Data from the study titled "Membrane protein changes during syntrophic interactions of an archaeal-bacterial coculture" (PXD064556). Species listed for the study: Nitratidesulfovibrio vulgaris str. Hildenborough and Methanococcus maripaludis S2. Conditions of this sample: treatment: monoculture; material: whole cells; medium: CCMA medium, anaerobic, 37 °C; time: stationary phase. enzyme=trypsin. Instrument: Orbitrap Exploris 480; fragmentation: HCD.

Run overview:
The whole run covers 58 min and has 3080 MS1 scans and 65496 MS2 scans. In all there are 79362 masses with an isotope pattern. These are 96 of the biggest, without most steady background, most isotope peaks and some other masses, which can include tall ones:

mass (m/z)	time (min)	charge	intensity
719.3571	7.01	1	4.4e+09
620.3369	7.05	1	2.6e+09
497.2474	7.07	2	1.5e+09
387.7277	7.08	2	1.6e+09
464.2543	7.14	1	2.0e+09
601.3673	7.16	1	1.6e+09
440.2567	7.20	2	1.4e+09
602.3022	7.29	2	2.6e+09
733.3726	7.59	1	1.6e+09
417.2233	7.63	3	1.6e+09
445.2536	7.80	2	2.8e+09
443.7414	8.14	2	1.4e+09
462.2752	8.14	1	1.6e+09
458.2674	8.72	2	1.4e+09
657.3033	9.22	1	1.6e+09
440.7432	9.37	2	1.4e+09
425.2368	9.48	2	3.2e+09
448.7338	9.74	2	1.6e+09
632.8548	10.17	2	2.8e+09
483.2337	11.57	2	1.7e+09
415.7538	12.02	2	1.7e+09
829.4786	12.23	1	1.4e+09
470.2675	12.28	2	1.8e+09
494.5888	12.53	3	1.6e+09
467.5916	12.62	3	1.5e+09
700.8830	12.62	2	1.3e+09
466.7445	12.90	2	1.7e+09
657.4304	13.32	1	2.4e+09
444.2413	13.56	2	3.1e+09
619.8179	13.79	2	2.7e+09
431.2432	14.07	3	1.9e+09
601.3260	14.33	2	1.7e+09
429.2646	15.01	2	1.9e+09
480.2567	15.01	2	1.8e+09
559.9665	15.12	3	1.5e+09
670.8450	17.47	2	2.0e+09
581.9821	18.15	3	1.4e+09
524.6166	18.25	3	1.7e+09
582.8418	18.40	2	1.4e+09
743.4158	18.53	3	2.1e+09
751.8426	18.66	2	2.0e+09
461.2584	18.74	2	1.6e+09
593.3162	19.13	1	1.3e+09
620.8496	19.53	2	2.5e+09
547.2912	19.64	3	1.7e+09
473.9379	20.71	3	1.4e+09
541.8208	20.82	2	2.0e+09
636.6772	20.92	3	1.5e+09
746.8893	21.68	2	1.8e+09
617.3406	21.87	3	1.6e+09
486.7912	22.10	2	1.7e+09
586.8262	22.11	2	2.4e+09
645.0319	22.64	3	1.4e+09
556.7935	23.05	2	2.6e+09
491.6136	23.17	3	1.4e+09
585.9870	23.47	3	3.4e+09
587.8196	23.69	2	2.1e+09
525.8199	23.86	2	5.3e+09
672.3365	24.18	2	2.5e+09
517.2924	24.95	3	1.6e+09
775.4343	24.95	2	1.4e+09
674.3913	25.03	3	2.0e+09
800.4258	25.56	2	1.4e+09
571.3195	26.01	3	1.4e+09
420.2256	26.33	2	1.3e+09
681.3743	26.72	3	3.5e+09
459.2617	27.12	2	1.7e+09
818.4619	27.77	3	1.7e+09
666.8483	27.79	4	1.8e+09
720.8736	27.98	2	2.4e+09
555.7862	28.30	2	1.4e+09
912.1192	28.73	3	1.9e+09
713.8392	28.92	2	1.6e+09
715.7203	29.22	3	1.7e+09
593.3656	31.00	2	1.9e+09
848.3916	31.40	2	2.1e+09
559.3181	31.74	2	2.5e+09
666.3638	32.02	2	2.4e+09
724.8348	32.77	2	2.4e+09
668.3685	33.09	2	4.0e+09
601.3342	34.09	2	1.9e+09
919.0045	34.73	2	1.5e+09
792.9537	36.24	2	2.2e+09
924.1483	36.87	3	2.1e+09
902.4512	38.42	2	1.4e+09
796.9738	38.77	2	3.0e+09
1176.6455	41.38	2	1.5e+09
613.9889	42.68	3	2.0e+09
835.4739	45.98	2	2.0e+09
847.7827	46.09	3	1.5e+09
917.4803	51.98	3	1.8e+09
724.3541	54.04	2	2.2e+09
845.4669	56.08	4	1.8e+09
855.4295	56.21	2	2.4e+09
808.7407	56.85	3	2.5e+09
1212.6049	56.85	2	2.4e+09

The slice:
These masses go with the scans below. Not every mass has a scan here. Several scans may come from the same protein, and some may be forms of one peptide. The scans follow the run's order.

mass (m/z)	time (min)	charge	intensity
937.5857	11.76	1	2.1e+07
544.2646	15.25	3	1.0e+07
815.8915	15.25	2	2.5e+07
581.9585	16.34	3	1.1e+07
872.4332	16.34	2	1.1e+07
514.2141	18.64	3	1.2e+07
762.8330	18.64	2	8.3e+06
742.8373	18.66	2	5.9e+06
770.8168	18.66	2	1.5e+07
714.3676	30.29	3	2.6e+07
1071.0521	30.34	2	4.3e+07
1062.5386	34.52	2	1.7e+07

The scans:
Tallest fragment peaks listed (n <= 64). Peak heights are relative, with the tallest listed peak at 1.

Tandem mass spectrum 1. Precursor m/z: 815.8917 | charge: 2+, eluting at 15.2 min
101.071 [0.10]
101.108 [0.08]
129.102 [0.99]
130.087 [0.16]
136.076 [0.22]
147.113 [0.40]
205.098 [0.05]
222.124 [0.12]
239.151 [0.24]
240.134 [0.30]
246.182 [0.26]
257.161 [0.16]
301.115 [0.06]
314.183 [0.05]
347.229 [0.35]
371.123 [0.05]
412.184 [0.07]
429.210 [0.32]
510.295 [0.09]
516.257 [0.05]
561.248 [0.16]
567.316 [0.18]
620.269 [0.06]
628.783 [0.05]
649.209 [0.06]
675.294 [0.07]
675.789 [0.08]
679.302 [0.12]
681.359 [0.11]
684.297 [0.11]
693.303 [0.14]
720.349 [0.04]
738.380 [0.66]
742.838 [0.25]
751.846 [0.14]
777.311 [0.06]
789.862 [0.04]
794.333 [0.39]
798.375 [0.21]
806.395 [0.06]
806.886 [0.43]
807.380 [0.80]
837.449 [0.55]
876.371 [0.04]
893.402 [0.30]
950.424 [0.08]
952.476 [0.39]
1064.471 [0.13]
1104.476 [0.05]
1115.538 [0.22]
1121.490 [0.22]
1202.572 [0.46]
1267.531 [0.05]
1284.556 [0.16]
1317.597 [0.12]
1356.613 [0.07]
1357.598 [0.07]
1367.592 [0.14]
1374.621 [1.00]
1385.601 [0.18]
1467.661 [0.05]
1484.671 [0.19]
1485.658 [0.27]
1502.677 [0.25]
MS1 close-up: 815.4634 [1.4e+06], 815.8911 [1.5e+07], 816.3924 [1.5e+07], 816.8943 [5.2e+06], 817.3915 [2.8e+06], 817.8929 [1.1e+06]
Top hit: KQGDSYDVGNGYTVK, probability 0.99
Source protein: S-layer protein (slp, Q6M088)
Marked peaks:
101.071 [0.10] Imm-Q
101.108 [0.08] a1
129.102 [0.99] y1-18
130.087 [0.16] y1-17
136.076 [0.22] Imm-Y
147.113 [0.40] y1
205.098 [0.05] ?
222.124 [0.12] ?
239.151 [0.24] b2-18
240.134 [0.30] b2-17
246.182 [0.26] y2
257.161 [0.16] b2
301.115 [0.06] int. QGD
314.183 [0.05] b3
347.229 [0.35] y3
371.123 [0.05] ?
412.184 [0.07] b4-17
429.210 [0.32] b4
510.295 [0.09] y4
516.257 [0.05] ?
561.248 [0.16] b11^2+
567.316 [0.18] y5
620.269 [0.06] ?
628.783 [0.05] ?
649.209 [0.06] ?
675.294 [0.07] ?
675.789 [0.08] ?
679.302 [0.12] b6
681.359 [0.11] y6
684.297 [0.11] b13-18^2+
693.303 [0.14] b13^2+
720.349 [0.04] ?
738.380 [0.66] y7
742.838 [0.25] b14^2+
751.846 [0.14] y14^2+
777.311 [0.06] b7-17
789.862 [0.04] ?
794.333 [0.39] b7
798.375 [0.21] ?
806.395 [0.06] ?
806.886 [0.43] parent-18^2+
807.380 [0.80] parent-17^2+
837.449 [0.55] y8
876.371 [0.04] b8-17
893.402 [0.30] b8
950.424 [0.08] b9
952.476 [0.39] y9
1064.471 [0.13] b10
1104.476 [0.05] ?
1115.538 [0.22] y10
1121.490 [0.22] b11
1202.572 [0.46] y11
1267.531 [0.05] b12-17
1284.556 [0.16] b12
1317.597 [0.12] y12
1356.613 [0.07] y13-18
1357.598 [0.07] y13-17
1367.592 [0.14] b13-18
1374.621 [1.00] y13
1385.601 [0.18] b13
1467.661 [0.05] ?
1484.671 [0.19] b14
1485.658 [0.27] y14-17
1502.677 [0.25] y14

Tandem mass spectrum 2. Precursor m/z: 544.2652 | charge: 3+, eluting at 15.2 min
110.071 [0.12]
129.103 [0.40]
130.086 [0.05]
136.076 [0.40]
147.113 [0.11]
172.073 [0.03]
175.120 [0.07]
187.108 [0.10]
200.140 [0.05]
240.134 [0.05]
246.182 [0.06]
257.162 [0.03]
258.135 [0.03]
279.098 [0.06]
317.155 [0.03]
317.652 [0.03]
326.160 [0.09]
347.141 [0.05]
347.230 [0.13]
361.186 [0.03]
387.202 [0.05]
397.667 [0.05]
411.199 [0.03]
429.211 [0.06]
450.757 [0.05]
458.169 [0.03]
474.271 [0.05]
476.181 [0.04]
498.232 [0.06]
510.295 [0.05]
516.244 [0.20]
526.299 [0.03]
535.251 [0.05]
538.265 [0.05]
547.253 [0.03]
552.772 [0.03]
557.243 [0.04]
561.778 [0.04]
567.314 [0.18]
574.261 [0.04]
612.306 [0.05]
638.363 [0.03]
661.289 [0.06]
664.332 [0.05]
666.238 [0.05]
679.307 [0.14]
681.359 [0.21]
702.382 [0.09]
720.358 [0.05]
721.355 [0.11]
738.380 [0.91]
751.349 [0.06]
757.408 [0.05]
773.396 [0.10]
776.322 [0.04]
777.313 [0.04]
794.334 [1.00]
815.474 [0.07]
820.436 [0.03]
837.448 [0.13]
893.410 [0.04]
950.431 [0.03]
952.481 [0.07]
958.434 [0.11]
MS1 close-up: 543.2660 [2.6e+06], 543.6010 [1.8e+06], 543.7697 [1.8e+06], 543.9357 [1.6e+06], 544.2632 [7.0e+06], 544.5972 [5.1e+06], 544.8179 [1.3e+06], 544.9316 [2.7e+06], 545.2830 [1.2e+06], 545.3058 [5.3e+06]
Same neutral mass as scan 1, at another charge and at about the same time. Recurring here: scan 1's y2, y3, y4, y5, y6, y7, y8 and y9.
Top hit: KQGDSYDVGNGYTVK, probability 0.99
Source protein: S-layer protein (slp, Q6M088)
Marked peaks:
110.071 [0.12] ?
129.103 [0.40] y1-18
130.086 [0.05] y1-17
136.076 [0.40] Imm-Y
147.113 [0.11] y1
172.073 [0.03] int. GN
175.120 [0.07] ?
187.108 [0.10] ?
200.140 [0.05] ?
240.134 [0.05] b2-17
246.182 [0.06] y2
257.162 [0.03] b2
258.135 [0.03] ?
279.098 [0.06] int. YD
317.155 [0.03] ?
317.652 [0.03] ?
326.160 [0.09] ?
347.141 [0.05] ?
347.230 [0.13] y3
361.186 [0.03] y7-17^2+
387.202 [0.05] ?
397.667 [0.05] b7^2+
411.199 [0.03] b4-18
429.211 [0.06] b4
450.757 [0.05] ?
458.169 [0.03] ?
474.271 [0.05] ?
476.181 [0.04] ?
498.232 [0.06] b5-18
510.295 [0.05] y4
516.244 [0.20] b5
526.299 [0.03] ?
535.251 [0.05] ?
538.265 [0.05] parent-18^3+
547.253 [0.03] ?
552.772 [0.03] ?
557.243 [0.04] ?
561.778 [0.04] ?
567.314 [0.18] y5
574.261 [0.04] ?
612.306 [0.05] ?
638.363 [0.03] ?
661.289 [0.06] b6-18
664.332 [0.05] y6-17
666.238 [0.05] ?
679.307 [0.14] b6
681.359 [0.21] y6
702.382 [0.09] ?
720.358 [0.05] ?
721.355 [0.11] y7-17
738.380 [0.91] y7
751.349 [0.06] ?
757.408 [0.05] ?
773.396 [0.10] ?
776.322 [0.04] b7-18
777.313 [0.04] b7-17
794.334 [1.00] b7
815.474 [0.07] ?
820.436 [0.03] ?
837.448 [0.13] y8
893.410 [0.04] b8
950.431 [0.03] b9
952.481 [0.07] y9
958.434 [0.11] ?

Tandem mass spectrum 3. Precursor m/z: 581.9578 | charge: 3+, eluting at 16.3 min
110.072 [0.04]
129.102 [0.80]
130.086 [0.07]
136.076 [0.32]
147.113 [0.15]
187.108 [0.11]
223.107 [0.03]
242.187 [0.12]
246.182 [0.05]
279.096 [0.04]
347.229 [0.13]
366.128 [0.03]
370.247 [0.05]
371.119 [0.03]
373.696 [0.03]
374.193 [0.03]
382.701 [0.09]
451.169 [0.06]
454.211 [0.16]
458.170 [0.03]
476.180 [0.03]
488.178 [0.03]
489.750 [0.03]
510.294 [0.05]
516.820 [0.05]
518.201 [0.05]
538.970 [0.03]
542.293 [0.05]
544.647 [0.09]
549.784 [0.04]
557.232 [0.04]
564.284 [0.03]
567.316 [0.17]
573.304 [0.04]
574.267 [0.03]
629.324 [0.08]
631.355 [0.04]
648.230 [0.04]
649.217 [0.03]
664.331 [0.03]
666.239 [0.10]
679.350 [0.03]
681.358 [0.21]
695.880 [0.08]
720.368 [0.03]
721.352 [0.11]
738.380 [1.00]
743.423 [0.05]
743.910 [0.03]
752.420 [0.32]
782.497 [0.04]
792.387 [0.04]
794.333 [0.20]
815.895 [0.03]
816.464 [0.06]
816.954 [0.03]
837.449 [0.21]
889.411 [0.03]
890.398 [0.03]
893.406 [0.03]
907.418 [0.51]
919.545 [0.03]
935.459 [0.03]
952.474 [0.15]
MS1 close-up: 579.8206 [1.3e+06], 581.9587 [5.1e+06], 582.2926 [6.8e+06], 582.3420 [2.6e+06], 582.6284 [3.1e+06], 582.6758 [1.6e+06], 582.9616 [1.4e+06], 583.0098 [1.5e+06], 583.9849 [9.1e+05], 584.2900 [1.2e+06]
Relative to scan 2, this peptide measures about 113.08 Da heavier. Shared peaks include scan 2's y2, y3, y4, y5, y6, y7, y8 and y9. Shifted by that mass: that scan's b2 to 370.247 (b3 here), b4 to 542.293 (b5 here), b5 to 629.324 (b6 here), b6 to 792.387 (b7 here), b7 to 907.418 (b8 here).
Top hit: IKQGDSYDVGNGYTVK, probability 0.99
Source protein: S-layer protein (slp, Q6M088)
Marked peaks:
110.072 [0.04] ?
129.102 [0.80] y1-18
130.086 [0.07] y1-17
136.076 [0.32] Imm-Y
147.113 [0.15] y1
187.108 [0.11] ?
223.107 [0.03] ?
242.187 [0.12] b2
246.182 [0.05] y2
279.096 [0.04] int. YD
347.229 [0.13] y3
366.128 [0.03] int. DSY
370.247 [0.05] b3
371.119 [0.03] ?
373.696 [0.03] ?
374.193 [0.03] ?
382.701 [0.09] ?
451.169 [0.06] ?
454.211 [0.16] b8^2+
458.170 [0.03] ?
476.180 [0.03] ?
488.178 [0.03] ?
489.750 [0.03] ?
510.294 [0.05] y4
516.820 [0.05] ?
518.201 [0.05] ?
538.970 [0.03] ?
542.293 [0.05] b5
544.647 [0.09] ?
549.784 [0.04] ?
557.232 [0.04] ?
564.284 [0.03] ?
567.316 [0.17] y5
573.304 [0.04] ?
574.267 [0.03] ?
629.324 [0.08] b6
631.355 [0.04] ?
648.230 [0.04] ?
649.217 [0.03] ?
664.331 [0.03] y6-17
666.239 [0.10] ?
679.350 [0.03] ?
681.358 [0.21] y6
695.880 [0.08] ?
720.368 [0.03] y7-18
721.352 [0.11] y7-17
738.380 [1.00] y7
743.423 [0.05] ?
743.910 [0.03] ?
752.420 [0.32] ?
782.497 [0.04] ?
792.387 [0.04] b7
794.333 [0.20] ?
815.895 [0.03] y15^2+
816.464 [0.06] ?
816.954 [0.03] ?
837.449 [0.21] y8
889.411 [0.03] b8-18
890.398 [0.03] b8-17
893.406 [0.03] ?
907.418 [0.51] b8
919.545 [0.03] ?
935.459 [0.03] ?
952.474 [0.15] y9

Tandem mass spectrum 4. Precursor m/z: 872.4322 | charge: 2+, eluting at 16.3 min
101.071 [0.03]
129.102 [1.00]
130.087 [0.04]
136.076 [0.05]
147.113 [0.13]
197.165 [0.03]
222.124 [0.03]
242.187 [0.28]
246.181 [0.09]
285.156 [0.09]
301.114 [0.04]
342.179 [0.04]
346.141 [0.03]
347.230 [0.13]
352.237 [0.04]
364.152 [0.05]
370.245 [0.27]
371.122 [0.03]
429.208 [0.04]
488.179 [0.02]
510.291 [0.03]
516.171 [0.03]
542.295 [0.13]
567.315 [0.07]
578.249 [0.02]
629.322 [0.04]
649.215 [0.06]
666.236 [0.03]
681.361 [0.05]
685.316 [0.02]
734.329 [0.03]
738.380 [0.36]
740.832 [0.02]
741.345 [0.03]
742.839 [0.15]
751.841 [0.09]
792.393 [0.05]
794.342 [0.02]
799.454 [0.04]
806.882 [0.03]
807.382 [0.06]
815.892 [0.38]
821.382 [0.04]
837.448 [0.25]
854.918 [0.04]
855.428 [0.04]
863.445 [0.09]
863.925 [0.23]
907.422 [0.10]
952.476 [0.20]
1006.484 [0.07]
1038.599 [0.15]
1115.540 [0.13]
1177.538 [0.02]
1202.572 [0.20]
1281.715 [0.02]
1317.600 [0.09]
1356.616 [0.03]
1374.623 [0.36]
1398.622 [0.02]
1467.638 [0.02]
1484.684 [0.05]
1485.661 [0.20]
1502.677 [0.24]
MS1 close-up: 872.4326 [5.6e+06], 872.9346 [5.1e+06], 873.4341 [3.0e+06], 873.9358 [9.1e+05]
The same neutral mass as scan 3, at another charge and at about the same time. Recurring here: scan 3's y3, y4, y5, y6, y7, y8, y9 and y15^2+.
Top hit: IKQGDSYDVGNGYTVK, probability 0.99
Source protein: S-layer protein (slp, Q6M088)
Marked peaks:
101.071 [0.03] Imm-Q
129.102 [1.00] y1-18
130.087 [0.04] y1-17
136.076 [0.05] Imm-Y
147.113 [0.13] y1
197.165 [0.03] ?
222.124 [0.03] ?
242.187 [0.28] b2
246.181 [0.09] y2
285.156 [0.09] ?
301.114 [0.04] int. QGD
342.179 [0.04] ?
346.141 [0.03] ?
347.230 [0.13] y3
352.237 [0.04] b3-18
364.152 [0.05] ?
370.245 [0.27] b3
371.122 [0.03] ?
429.208 [0.04] int. KQGD
488.179 [0.02] ?
510.291 [0.03] y4
516.171 [0.03] ?
542.295 [0.13] b5
567.315 [0.07] y5
578.249 [0.02] ?
629.322 [0.04] b6
649.215 [0.06] ?
666.236 [0.03] ?
681.361 [0.05] y6
685.316 [0.02] ?
734.329 [0.03] ?
738.380 [0.36] y7
740.832 [0.02] ?
741.345 [0.03] ?
742.839 [0.15] y14-18^2+
751.841 [0.09] y14^2+
792.393 [0.05] b7
794.342 [0.02] ?
799.454 [0.04] ?
806.882 [0.03] y15-18^2+
807.382 [0.06] y15-17^2+
815.892 [0.38] y15^2+
821.382 [0.04] ?
837.448 [0.25] y8
854.918 [0.04] ?
855.428 [0.04] ?
863.445 [0.09] ?
863.925 [0.23] parent-17^2+
907.422 [0.10] b8
952.476 [0.20] y9
1006.484 [0.07] b9
1038.599 [0.15] ?
1115.540 [0.13] y10
1177.538 [0.02] ?
1202.572 [0.20] y11
1281.715 [0.02] ?
1317.600 [0.09] y12
1356.616 [0.03] y13-18
1374.623 [0.36] y13
1398.622 [0.02] ?
1467.638 [0.02] ?
1484.684 [0.05] ?
1485.661 [0.20] y14-17
1502.677 [0.24] y14

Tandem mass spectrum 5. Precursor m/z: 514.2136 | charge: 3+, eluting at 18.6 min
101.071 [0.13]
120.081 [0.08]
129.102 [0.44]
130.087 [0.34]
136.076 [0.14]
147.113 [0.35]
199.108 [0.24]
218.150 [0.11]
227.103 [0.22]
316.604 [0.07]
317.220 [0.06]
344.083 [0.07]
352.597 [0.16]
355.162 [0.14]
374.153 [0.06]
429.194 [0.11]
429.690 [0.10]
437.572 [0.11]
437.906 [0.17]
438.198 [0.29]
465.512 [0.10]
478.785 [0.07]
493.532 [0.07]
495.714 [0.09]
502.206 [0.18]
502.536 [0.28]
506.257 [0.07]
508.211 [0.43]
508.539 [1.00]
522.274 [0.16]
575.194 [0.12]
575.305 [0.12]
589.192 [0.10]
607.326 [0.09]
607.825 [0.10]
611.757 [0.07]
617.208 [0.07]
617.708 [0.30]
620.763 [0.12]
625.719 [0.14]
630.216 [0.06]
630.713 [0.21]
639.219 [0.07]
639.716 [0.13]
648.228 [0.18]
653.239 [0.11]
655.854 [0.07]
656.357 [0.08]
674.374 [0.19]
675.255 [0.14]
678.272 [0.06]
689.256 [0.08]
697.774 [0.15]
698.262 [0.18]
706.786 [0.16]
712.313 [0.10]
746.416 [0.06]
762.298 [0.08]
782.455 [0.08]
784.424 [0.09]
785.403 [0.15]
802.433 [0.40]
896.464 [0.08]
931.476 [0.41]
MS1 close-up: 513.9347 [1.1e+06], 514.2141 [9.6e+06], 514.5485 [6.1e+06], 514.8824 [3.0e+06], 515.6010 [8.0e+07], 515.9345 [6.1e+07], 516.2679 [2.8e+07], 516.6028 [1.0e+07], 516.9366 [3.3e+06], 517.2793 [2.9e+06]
Top hit: QGDSYDVGNGYTVK and a calcium ion in place of two protons (+37.947 Da), position not fixed by the fragments, probability 0.40
Source protein: S-layer protein (slp, Q6M088), if the peptide is right
Marked peaks:
101.071 [0.13] a1
120.081 [0.08] ?
129.102 [0.44] y1-18
130.087 [0.34] y1-17
136.076 [0.14] Imm-Y
147.113 [0.35] y1
199.108 [0.24] ?
218.150 [0.11] ?
227.103 [0.22] ?
316.604 [0.07] ?
317.220 [0.06] ?
344.083 [0.07] ?
352.597 [0.16] ?
355.162 [0.14] ?
374.153 [0.06] ?
429.194 [0.11] ?
429.690 [0.10] ?
437.572 [0.11] ?
437.906 [0.17] ?
438.198 [0.29] ?
465.512 [0.10] ?
478.785 [0.07] ?
493.532 [0.07] ?
495.714 [0.09] y9^2+
502.206 [0.18] ?
502.536 [0.28] ?
506.257 [0.07] ?
508.211 [0.43] parent-18^3+
508.539 [1.00] parent-17^3+
522.274 [0.16] ?
575.194 [0.12] ?
575.305 [0.12] ?
589.192 [0.10] ?
607.326 [0.09] ?
607.825 [0.10] ?
611.757 [0.07] y11-18^2+
617.208 [0.07] ?
617.708 [0.30] ?
620.763 [0.12] y11^2+
625.719 [0.14] ?
630.216 [0.06] ?
630.713 [0.21] ?
639.219 [0.07] ?
639.716 [0.13] ?
648.228 [0.18] ?
653.239 [0.11] ?
655.854 [0.07] ?
656.357 [0.08] ?
674.374 [0.19] ?
675.255 [0.14] ?
678.272 [0.06] y12^2+
689.256 [0.08] ?
697.774 [0.15] ?
698.262 [0.18] ?
706.786 [0.16] y13^2+
712.313 [0.10] ?
746.416 [0.06] ?
762.298 [0.08] ?
782.455 [0.08] ?
784.424 [0.09] ?
785.403 [0.15] ?
802.433 [0.40] ?
896.464 [0.08] ?
931.476 [0.41] ?

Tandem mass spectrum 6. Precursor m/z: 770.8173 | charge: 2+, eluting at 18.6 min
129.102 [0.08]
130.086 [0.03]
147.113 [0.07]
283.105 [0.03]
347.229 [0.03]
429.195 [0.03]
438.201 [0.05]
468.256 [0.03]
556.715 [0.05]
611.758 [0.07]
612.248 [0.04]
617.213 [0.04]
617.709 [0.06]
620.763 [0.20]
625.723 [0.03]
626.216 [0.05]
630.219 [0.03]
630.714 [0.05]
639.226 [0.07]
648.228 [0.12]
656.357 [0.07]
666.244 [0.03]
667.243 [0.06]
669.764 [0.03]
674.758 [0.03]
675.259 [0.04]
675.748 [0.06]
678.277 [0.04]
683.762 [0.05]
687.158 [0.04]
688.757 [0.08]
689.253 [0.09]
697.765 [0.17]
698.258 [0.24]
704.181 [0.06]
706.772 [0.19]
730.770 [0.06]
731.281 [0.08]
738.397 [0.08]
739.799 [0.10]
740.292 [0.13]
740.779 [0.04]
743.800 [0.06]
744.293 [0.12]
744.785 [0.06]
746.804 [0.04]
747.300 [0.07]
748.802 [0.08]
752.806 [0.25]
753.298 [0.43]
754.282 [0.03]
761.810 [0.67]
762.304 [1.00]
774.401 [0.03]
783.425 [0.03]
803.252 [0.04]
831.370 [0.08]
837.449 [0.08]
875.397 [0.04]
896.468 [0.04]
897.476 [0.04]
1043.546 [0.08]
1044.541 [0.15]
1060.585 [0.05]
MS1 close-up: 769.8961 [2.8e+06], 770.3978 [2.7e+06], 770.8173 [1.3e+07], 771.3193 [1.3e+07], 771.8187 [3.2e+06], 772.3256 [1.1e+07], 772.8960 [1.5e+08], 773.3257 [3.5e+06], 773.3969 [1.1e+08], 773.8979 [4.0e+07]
Against scan 1, the neutral mass is about 90.15 Da lighter. Shared peaks include scan 1's y1, y3 and y8. Shifted by that mass: that scan's b7 to 704.181 (b6 here), b8 to 803.252 (b7 here).
Top hit: QGDSYDVGNGYTVK with a calcium ion in place of two protons (+37.947 Da); the site is not settled, probability 0.90
Source protein: S-layer protein (slp, Q6M088)
Marked peaks:
129.102 [0.08] y1-18
130.086 [0.03] y1-17
147.113 [0.07] y1
283.105 [0.03] b3-18
347.229 [0.03] y3
429.195 [0.03] ?
438.201 [0.05] ?
468.256 [0.03] ?
556.715 [0.05] ?
611.758 [0.07] y11-18^2+
612.248 [0.04] y11-17^2+
617.213 [0.04] ?
617.709 [0.06] ?
620.763 [0.20] y11^2+
625.723 [0.03] ?
626.216 [0.05] ?
630.219 [0.03] ?
630.714 [0.05] ?
639.226 [0.07] ?
648.228 [0.12] ?
656.357 [0.07] ?
666.244 [0.03] ?
667.243 [0.06] ?
669.764 [0.03] y12-17^2+
674.758 [0.03] ?
675.259 [0.04] ?
675.748 [0.06] ?
678.277 [0.04] y12^2+
683.762 [0.05] ?
687.158 [0.04] b6-17
688.757 [0.08] ?
689.253 [0.09] ?
697.765 [0.17] ?
698.258 [0.24] ?
704.181 [0.06] b6
706.772 [0.19] ?
730.770 [0.06] ?
731.281 [0.08] ?
738.397 [0.08] ?
739.799 [0.10] ?
740.292 [0.13] ?
740.779 [0.04] ?
743.800 [0.06] ?
744.293 [0.12] ?
744.785 [0.06] ?
746.804 [0.04] ?
747.300 [0.07] ?
748.802 [0.08] ?
752.806 [0.25] ?
753.298 [0.43] ?
754.282 [0.03] ?
761.810 [0.67] parent-18^2+
762.304 [1.00] parent-17^2+
774.401 [0.03] ?
783.425 [0.03] ?
803.252 [0.04] b7
831.370 [0.08] ?
837.449 [0.08] y8
875.397 [0.04] ?
896.468 [0.04] ?
897.476 [0.04] ?
1043.546 [0.08] ?
1044.541 [0.15] ?
1060.585 [0.05] ?

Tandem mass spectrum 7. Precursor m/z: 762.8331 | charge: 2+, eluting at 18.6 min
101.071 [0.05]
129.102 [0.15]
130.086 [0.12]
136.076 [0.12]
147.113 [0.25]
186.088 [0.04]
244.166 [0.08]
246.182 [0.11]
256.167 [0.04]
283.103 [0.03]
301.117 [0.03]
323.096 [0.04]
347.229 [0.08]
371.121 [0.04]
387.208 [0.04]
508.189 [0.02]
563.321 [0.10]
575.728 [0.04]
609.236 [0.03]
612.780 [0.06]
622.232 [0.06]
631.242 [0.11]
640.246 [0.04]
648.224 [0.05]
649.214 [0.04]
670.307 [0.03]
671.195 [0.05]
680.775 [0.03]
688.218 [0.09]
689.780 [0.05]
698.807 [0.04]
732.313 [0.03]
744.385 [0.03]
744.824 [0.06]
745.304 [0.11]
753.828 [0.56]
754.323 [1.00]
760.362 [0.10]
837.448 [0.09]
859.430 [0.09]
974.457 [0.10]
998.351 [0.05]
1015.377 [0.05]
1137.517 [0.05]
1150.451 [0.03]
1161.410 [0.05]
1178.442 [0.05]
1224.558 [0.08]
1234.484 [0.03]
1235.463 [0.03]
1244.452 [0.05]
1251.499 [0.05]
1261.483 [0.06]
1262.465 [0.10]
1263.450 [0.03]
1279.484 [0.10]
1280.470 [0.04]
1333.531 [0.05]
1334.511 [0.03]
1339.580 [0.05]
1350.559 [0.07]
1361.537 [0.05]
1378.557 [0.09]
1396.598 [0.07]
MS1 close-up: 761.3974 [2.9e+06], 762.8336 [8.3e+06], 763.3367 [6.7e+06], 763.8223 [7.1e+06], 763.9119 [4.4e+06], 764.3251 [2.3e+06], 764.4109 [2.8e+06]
Against scan 6, the neutral mass is about 15.97 Da lighter. Shared peaks include scan 6's y1, y3 and y8. Shifted by that mass, divided by the ion's charge: scan 6's b6 to 688.218, y11^2+ to 612.780.
Top hit: QGDSYDVGNGYTVK + a sodium ion in place of a proton (+21.982 Da) (site open), probability 0.90
Source protein: S-layer protein (slp, Q6M088)
Marked peaks:
101.071 [0.05] a1
129.102 [0.15] y1-18
130.086 [0.12] y1-17
136.076 [0.12] Imm-Y
147.113 [0.25] y1
186.088 [0.04] b2
244.166 [0.08] ?
246.182 [0.11] y2
256.167 [0.04] ?
283.103 [0.03] b3-18
301.117 [0.03] b3
323.096 [0.04] ?
347.229 [0.08] y3
371.121 [0.04] b4-17
387.208 [0.04] ?
508.189 [0.02] ?
563.321 [0.10] ?
575.728 [0.04] ?
609.236 [0.03] ?
612.780 [0.06] y11^2+
622.232 [0.06] ?
631.242 [0.11] ?
640.246 [0.04] ?
648.224 [0.05] ?
649.214 [0.04] ?
670.307 [0.03] ?
671.195 [0.05] b6-17
680.775 [0.03] ?
688.218 [0.09] b6
689.780 [0.05] ?
698.807 [0.04] y13^2+
732.313 [0.03] ?
744.385 [0.03] ?
744.824 [0.06] ?
745.304 [0.11] ?
753.828 [0.56] parent-18^2+
754.323 [1.00] parent-17^2+
760.362 [0.10] ?
837.448 [0.09] y8
859.430 [0.09] ?
974.457 [0.10] y9
998.351 [0.05] b10-17
1015.377 [0.05] b10
1137.517 [0.05] y10
1150.451 [0.03] a11
1161.410 [0.05] b11-17
1178.442 [0.05] b11
1224.558 [0.08] y11
1234.484 [0.03] ?
1235.463 [0.03] ?
1244.452 [0.05] ?
1251.499 [0.05] a12
1261.483 [0.06] b12-18
1262.465 [0.10] b12-17
1263.450 [0.03] ?
1279.484 [0.10] b12
1280.470 [0.04] ?
1333.531 [0.05] ?
1334.511 [0.03] ?
1339.580 [0.05] y12
1350.559 [0.07] a13
1361.537 [0.05] b13-17
1378.557 [0.09] b13
1396.598 [0.07] y13

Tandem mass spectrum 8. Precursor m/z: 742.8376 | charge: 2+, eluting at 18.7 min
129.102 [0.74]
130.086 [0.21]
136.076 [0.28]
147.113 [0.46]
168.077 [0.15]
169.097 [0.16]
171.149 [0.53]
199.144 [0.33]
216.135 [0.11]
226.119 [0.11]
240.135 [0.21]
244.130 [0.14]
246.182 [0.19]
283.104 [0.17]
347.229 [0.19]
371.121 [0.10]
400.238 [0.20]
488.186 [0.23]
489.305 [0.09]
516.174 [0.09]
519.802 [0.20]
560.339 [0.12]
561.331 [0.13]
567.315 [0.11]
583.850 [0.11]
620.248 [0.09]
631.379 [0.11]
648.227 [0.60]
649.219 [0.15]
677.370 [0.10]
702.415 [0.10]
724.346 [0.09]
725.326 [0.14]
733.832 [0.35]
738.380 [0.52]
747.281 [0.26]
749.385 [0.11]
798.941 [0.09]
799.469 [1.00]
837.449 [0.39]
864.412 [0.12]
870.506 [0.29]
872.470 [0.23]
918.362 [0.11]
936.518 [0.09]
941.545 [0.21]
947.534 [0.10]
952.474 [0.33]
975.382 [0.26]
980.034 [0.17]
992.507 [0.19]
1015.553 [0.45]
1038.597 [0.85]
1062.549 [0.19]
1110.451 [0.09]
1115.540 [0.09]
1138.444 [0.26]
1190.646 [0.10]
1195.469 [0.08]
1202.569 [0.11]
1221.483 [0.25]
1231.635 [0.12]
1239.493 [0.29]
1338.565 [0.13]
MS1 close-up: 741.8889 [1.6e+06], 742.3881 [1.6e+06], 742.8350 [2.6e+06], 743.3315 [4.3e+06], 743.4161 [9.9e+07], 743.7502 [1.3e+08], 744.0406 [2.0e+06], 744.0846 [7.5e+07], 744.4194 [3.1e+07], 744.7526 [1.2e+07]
Relative to scan 7, the neutral mass is about 39.99 Da lighter. The peaks in common include scan 7's y1, y2, y3 and y8. Moved by the same mass: that scan's b6 to 648.227, b10 to 975.382, b11 to 1138.444, b12 to 1239.493, b13 to 1338.565.
Top hit: QGD[Dehydrated]SYDVGNGYTVK, probability 0.85
Source protein: S-layer protein (slp, Q6M088)
Marked peaks:
129.102 [0.74] y1-18
130.086 [0.21] y1-17
136.076 [0.28] Imm-Y
147.113 [0.46] y1
168.077 [0.15] b2-18
169.097 [0.16] ?
171.149 [0.53] ?
199.144 [0.33] ?
216.135 [0.11] ?
226.119 [0.11] ?
240.135 [0.21] ?
244.130 [0.14] ?
246.182 [0.19] y2
283.104 [0.17] b3
347.229 [0.19] y3
371.121 [0.10] ?
400.238 [0.20] ?
488.186 [0.23] ?
489.305 [0.09] ?
516.174 [0.09] b5-17
519.802 [0.20] ?
560.339 [0.12] ?
561.331 [0.13] ?
567.315 [0.11] y5
583.850 [0.11] ?
620.248 [0.09] ?
631.379 [0.11] ?
648.227 [0.60] b6
649.219 [0.15] ?
677.370 [0.10] ?
702.415 [0.10] ?
724.346 [0.09] ?
725.326 [0.14] ?
733.832 [0.35] parent-18^2+
738.380 [0.52] y7
747.281 [0.26] ?
749.385 [0.11] ?
798.941 [0.09] ?
799.469 [1.00] ?
837.449 [0.39] y8
864.412 [0.12] ?
870.506 [0.29] ?
872.470 [0.23] ?
918.362 [0.11] b9
936.518 [0.09] ?
941.545 [0.21] ?
947.534 [0.10] ?
952.474 [0.33] y9
975.382 [0.26] b10
980.034 [0.17] ?
992.507 [0.19] ?
1015.553 [0.45] ?
1038.597 [0.85] ?
1062.549 [0.19] ?
1110.451 [0.09] a11
1115.540 [0.09] y10
1138.444 [0.26] b11
1190.646 [0.10] ?
1195.469 [0.08] ?
1202.569 [0.11] y11
1221.483 [0.25] b12-18
1231.635 [0.12] ?
1239.493 [0.29] b12
1338.565 [0.13] b13

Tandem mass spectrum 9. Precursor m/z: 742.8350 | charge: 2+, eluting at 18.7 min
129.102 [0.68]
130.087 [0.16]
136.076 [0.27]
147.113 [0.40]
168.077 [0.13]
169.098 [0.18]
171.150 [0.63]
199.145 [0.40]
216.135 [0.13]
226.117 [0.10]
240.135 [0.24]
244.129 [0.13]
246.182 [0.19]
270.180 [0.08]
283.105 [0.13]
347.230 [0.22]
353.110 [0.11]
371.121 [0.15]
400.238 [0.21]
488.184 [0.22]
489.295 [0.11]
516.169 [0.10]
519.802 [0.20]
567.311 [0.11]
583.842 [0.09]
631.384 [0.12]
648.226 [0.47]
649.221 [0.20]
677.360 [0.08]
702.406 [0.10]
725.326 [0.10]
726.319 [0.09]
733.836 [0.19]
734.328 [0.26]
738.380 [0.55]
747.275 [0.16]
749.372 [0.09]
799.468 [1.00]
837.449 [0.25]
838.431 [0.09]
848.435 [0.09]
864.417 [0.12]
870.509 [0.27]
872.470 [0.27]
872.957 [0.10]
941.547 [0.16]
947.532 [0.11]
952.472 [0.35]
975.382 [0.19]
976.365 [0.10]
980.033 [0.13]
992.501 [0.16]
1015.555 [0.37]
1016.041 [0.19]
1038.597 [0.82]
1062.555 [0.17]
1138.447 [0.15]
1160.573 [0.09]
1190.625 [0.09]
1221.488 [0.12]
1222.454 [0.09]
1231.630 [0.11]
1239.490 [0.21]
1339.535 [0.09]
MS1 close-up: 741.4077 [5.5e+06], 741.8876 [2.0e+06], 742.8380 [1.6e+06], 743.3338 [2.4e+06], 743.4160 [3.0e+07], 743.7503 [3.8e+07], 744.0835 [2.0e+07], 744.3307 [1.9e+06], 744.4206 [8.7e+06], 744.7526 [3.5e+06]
Same precursor as scan 8 and at about the same time. Recurring here: scan 8's b12, y1, y2, y3, y5, y7, y8 and y9.
Top hit: QGD[Dehydrated]SYDVGNGYTVK, probability 0.60; or QGDS[Dehydrated]YDVGNGYTVK, probability 0.30
The fragments leave the site open.
Source protein: S-layer protein (slp, Q6M088)
Marked peaks for the leading candidate:
129.102 [0.68] y1-18
130.087 [0.16] y1-17
136.076 [0.27] Imm-Y
147.113 [0.40] y1
168.077 [0.13] b2-18
169.098 [0.18] ?
171.150 [0.63] ?
199.145 [0.40] ?
216.135 [0.13] ?
226.117 [0.10] ?
240.135 [0.24] ?
244.129 [0.13] ?
246.182 [0.19] y2
270.180 [0.08] ?
283.105 [0.13] b3
347.230 [0.22] y3
353.110 [0.11] b4-17
371.121 [0.15] ?
400.238 [0.21] ?
488.184 [0.22] ?
489.295 [0.11] ?
516.169 [0.10] b5-17
519.802 [0.20] ?
567.311 [0.11] y5
583.842 [0.09] ?
631.384 [0.12] ?
648.226 [0.47] b6
649.221 [0.20] ?
677.360 [0.08] ?
702.406 [0.10] ?
725.326 [0.10] ?
726.319 [0.09] ?
733.836 [0.19] parent-18^2+
734.328 [0.26] parent-17^2+
738.380 [0.55] y7
747.275 [0.16] ?
749.372 [0.09] ?
799.468 [1.00] ?
837.449 [0.25] y8
838.431 [0.09] ?
848.435 [0.09] ?
864.417 [0.12] ?
870.509 [0.27] ?
872.470 [0.27] ?
872.957 [0.10] ?
941.547 [0.16] ?
947.532 [0.11] ?
952.472 [0.35] y9
975.382 [0.19] b10
976.365 [0.10] ?
980.033 [0.13] ?
992.501 [0.16] ?
1015.555 [0.37] ?
1016.041 [0.19] ?
1038.597 [0.82] ?
1062.555 [0.17] ?
1138.447 [0.15] b11
1160.573 [0.09] ?
1190.625 [0.09] ?
1221.488 [0.12] b12-18
1222.454 [0.09] b12-17
1231.630 [0.11] ?
1239.490 [0.21] b12
1339.535 [0.09] ?

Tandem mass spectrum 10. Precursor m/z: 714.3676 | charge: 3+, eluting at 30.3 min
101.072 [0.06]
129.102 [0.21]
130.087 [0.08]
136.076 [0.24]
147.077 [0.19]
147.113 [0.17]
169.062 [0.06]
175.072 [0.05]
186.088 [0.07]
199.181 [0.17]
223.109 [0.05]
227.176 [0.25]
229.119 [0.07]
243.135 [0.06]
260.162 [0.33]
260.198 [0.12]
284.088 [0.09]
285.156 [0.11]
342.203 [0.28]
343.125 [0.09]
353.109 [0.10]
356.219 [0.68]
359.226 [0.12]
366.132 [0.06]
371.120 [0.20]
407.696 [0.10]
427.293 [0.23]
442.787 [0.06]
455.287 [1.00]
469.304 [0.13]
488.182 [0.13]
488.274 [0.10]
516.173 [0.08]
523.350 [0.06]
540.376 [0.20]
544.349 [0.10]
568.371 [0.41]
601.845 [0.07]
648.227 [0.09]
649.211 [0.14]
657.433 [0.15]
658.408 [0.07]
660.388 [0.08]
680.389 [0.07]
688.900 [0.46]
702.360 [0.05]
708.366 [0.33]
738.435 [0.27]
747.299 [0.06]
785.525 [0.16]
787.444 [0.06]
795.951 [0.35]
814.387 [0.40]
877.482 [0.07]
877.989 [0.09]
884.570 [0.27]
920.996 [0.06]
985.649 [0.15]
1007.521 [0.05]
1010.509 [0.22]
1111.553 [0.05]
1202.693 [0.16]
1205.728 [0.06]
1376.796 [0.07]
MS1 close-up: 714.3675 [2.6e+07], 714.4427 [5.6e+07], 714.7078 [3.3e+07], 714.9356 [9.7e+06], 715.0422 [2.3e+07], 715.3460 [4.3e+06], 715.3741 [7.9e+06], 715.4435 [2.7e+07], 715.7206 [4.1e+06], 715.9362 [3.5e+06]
Compared with scan 7, the neutral mass is about 616.43 Da heavier. Shared peaks include that scan's b2 and y1. Shifted by that mass, divided by the ion's charge: scan 7's y11^2+ to 920.996 (y17^2+ here).
Top hit: QGDSYDVGNGYTVKIANVLK, probability 0.99
Source protein: S-layer protein (slp, Q6M088)
Marked peaks:
101.072 [0.06] a1
129.102 [0.21] y1-18
130.087 [0.08] y1-17
136.076 [0.24] Imm-Y
147.077 [0.19] ?
147.113 [0.17] y1
169.062 [0.06] b2-17
175.072 [0.05] ?
186.088 [0.07] b2
199.181 [0.17] ?
223.109 [0.05] ?
227.176 [0.25] ?
229.119 [0.07] ?
243.135 [0.06] ?
260.162 [0.33] ?
260.198 [0.12] y2
284.088 [0.09] b3-17
285.156 [0.11] ?
342.203 [0.28] ?
343.125 [0.09] ?
353.109 [0.10] ?
356.219 [0.68] ?
359.226 [0.12] ?
366.132 [0.06] int. DSY
371.120 [0.20] b4-17
407.696 [0.10] ?
427.293 [0.23] ?
442.787 [0.06] ?
455.287 [1.00] ?
469.304 [0.13] ?
488.182 [0.13] ?
488.274 [0.10] ?
516.173 [0.08] ?
523.350 [0.06] ?
540.376 [0.20] ?
544.349 [0.10] y5
568.371 [0.41] ?
601.845 [0.07] ?
648.227 [0.09] b6-18
649.211 [0.14] b6-17
657.433 [0.15] y6
658.408 [0.07] ?
660.388 [0.08] y12^2+
680.389 [0.07] y13-17^2+
688.900 [0.46] y13^2+
702.360 [0.05] ?
708.366 [0.33] parent-18^3+
738.435 [0.27] y14^2+
747.299 [0.06] b7-18
785.525 [0.16] y7
787.444 [0.06] ?
795.951 [0.35] y15^2+
814.387 [0.40] ?
877.482 [0.07] y16^2+
877.989 [0.09] y16^2+ M+1
884.570 [0.27] ?
920.996 [0.06] y17^2+
985.649 [0.15] y9
1007.521 [0.05] ?
1010.509 [0.22] ?
1111.553 [0.05] ?
1202.693 [0.16] ?
1205.728 [0.06] y11
1376.796 [0.07] y13
Probable co-eluting peptide: LGNMVSLGEETPVPFEHER, 3+, precursor 714.35. Ions: 285.156 b3, 814.387 y6, 1010.509 y8, 1111.553 y9

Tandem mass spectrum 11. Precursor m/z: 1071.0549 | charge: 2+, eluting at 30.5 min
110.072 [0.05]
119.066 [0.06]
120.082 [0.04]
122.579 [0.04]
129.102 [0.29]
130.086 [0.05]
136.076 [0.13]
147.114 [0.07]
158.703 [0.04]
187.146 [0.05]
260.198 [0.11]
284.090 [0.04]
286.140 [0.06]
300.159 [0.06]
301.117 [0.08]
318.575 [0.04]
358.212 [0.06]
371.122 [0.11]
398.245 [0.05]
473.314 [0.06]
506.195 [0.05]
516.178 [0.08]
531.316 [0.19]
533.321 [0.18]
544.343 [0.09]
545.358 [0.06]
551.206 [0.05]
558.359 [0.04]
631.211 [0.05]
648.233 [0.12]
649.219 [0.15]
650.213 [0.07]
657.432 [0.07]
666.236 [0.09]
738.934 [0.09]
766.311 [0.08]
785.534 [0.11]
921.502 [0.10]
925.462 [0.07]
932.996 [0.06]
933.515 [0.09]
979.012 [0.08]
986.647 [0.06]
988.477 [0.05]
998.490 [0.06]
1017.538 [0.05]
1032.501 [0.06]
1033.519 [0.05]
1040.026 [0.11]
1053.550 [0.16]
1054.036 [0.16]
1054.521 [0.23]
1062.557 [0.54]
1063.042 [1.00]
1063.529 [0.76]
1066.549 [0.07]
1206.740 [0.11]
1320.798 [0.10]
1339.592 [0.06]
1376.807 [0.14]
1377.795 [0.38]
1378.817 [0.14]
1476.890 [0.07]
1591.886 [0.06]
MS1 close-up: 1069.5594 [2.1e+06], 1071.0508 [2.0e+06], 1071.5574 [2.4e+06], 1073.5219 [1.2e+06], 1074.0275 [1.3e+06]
The same neutral mass as scan 10, in a different charge state and at about the same time. Shared peaks include scan 10's y1, y2, y5, y6, y7 and y13.
Top hit: QGDSYDVGNGYTVKIANVLK, probability 0.99
Source protein: S-layer protein (slp, Q6M088)
Marked peaks:
110.072 [0.05] ?
119.066 [0.06] ?
120.082 [0.04] ?
122.579 [0.04] ?
129.102 [0.29] y1-18
130.086 [0.05] y1-17
136.076 [0.13] Imm-Y
147.114 [0.07] y1
158.703 [0.04] ?
187.146 [0.05] ?
260.198 [0.11] y2
284.090 [0.04] b3-17
286.140 [0.06] ?
300.159 [0.06] ?
301.117 [0.08] b3
318.575 [0.04] ?
358.212 [0.06] ?
371.122 [0.11] b4-17
398.245 [0.05] ?
473.314 [0.06] y4
506.195 [0.05] ?
516.178 [0.08] ?
531.316 [0.19] ?
533.321 [0.18] ?
544.343 [0.09] y5
545.358 [0.06] ?
551.206 [0.05] b5
558.359 [0.04] ?
631.211 [0.05] ?
648.233 [0.12] b6-18
649.219 [0.15] b6-17
650.213 [0.07] ?
657.432 [0.07] y6
666.236 [0.09] b6
738.934 [0.09] ?
766.311 [0.08] ?
785.534 [0.11] y7
921.502 [0.10] ?
925.462 [0.07] ?
932.996 [0.06] ?
933.515 [0.09] ?
979.012 [0.08] ?
986.647 [0.06] ?
988.477 [0.05] ?
998.490 [0.06] y19-17^2+
1017.538 [0.05] ?
1032.501 [0.06] ?
1033.519 [0.05] ?
1040.026 [0.11] ?
1053.550 [0.16] ?
1054.036 [0.16] ?
1054.521 [0.23] ?
1062.557 [0.54] parent-17^2+
1063.042 [1.00] ?
1063.529 [0.76] ?
1066.549 [0.07] ?
1206.740 [0.11] ?
1320.798 [0.10] ?
1339.592 [0.06] ?
1376.807 [0.14] y13
1377.795 [0.38] ?
1378.817 [0.14] ?
1476.890 [0.07] ?
1591.886 [0.06] ?

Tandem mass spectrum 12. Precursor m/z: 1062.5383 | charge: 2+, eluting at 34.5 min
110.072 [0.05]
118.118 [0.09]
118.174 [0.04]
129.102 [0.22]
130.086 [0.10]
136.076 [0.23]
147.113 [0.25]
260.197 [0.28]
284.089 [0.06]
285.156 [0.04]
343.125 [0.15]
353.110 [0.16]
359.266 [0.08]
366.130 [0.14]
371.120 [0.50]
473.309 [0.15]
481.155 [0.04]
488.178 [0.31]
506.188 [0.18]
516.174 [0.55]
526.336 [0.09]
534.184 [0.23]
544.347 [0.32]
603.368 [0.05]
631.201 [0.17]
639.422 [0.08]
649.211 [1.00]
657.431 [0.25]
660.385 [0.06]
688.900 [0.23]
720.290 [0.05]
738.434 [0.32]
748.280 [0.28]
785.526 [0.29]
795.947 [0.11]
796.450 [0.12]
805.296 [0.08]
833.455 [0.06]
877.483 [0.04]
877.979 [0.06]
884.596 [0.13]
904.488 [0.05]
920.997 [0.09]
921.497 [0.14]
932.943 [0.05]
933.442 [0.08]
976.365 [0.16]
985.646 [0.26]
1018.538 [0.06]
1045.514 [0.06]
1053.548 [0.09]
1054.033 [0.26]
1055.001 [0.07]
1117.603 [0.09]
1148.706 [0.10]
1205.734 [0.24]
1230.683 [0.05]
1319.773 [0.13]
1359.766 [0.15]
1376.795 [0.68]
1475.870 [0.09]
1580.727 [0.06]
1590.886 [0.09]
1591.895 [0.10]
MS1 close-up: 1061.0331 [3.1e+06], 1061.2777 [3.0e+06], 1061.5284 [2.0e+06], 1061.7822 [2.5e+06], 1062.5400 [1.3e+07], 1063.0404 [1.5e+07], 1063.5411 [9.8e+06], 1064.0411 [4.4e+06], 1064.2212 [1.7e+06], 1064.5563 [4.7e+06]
Against scan 10, the neutral mass is about 17.02 Da lighter. The peaks in common include scan 10's y11, y12^2+, y13, y13^2+, y14^2+, y15^2+, y16^2+ and y17^2+.
Top hit: [Gln->pyro-Glu]-QGDSYDVGNGYTVKIANVLK, probability 0.99
Source protein: S-layer protein (slp, Q6M088)
Marked peaks:
110.072 [0.05] ?
118.118 [0.09] ?
118.174 [0.04] ?
129.102 [0.22] y1-18
130.086 [0.10] y1-17
136.076 [0.23] Imm-Y
147.113 [0.25] y1
260.197 [0.28] y2
284.089 [0.06] b3
285.156 [0.04] int. ANV
343.125 [0.15] a4
353.110 [0.16] b4-18
359.266 [0.08] y3
366.130 [0.14] int. DSY
371.120 [0.50] b4
473.309 [0.15] y4
481.155 [0.04] int. DSYD
488.178 [0.31] ?
506.188 [0.18] a5
516.174 [0.55] b5-18
526.336 [0.09] ?
534.184 [0.23] b5
544.347 [0.32] y5
603.368 [0.05] y11^2+
631.201 [0.17] b6-18
639.422 [0.08] ?
649.211 [1.00] b6
657.431 [0.25] y6
660.385 [0.06] y12^2+
688.900 [0.23] y13^2+
720.290 [0.05] a7
738.434 [0.32] y14^2+
748.280 [0.28] b7
785.526 [0.29] y7
795.947 [0.11] y15^2+
796.450 [0.12] y15^2+ M+1
805.296 [0.08] b8
833.455 [0.06] ?
877.483 [0.04] y16^2+
877.979 [0.06] y16^2+ M+1
884.596 [0.13] y8
904.488 [0.05] ?
920.997 [0.09] y17^2+
921.497 [0.14] y17^2+ M+1
932.943 [0.05] b18^2+
933.442 [0.08] b18^2+ M+1
976.365 [0.16] b10
985.646 [0.26] y9
1018.538 [0.06] ?
1045.514 [0.06] ?
1053.548 [0.09] ?
1054.033 [0.26] ?
1055.001 [0.07] ?
1117.603 [0.09] ?
1148.706 [0.10] y10
1205.734 [0.24] y11
1230.683 [0.05] ?
1319.773 [0.13] y12
1359.766 [0.15] y13-17
1376.795 [0.68] y13
1475.870 [0.09] y14
1580.727 [0.06] b15
1590.886 [0.09] y15
1591.895 [0.10] y15 M+1

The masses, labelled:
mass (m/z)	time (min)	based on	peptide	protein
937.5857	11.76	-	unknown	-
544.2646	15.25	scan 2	KQGDSYDVGNGYTVK	slp
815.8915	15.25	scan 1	KQGDSYDVGNGYTVK	slp
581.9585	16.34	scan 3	IKQGDSYDVGNGYTVK	slp
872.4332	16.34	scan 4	IKQGDSYDVGNGYTVK	slp
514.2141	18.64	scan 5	QGDSYDVGNGYTVK + a calcium ion in place of two protons (+37.947 Da) (site open) (only a guess)	slp, if the peptide is right
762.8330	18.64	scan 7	QGDSYDVGNGYTVK with a sodium ion in place of a proton (+21.982 Da) (unlocalised)	slp
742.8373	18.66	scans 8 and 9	QGD[Dehydrated]SYDVGNGYTVK	slp
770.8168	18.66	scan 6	QGDSYDVGNGYTVK plus a calcium ion in place of two protons (+37.947 Da), site not determined	slp
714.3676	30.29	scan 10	QGDSYDVGNGYTVKIANVLK	slp
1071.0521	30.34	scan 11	QGDSYDVGNGYTVKIANVLK	slp
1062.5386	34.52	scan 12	[Gln->pyro-Glu]-QGDSYDVGNGYTVKIANVLK	slp

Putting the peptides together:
- Scans 1, 2, 3, 4, 6, 7, 8, 9, 10, 11 and 12: 4 peptides of S-layer protein (slp, Q6M088). These scans cover residues 281-302 of its 575 residues. Scan 5 may belong here too.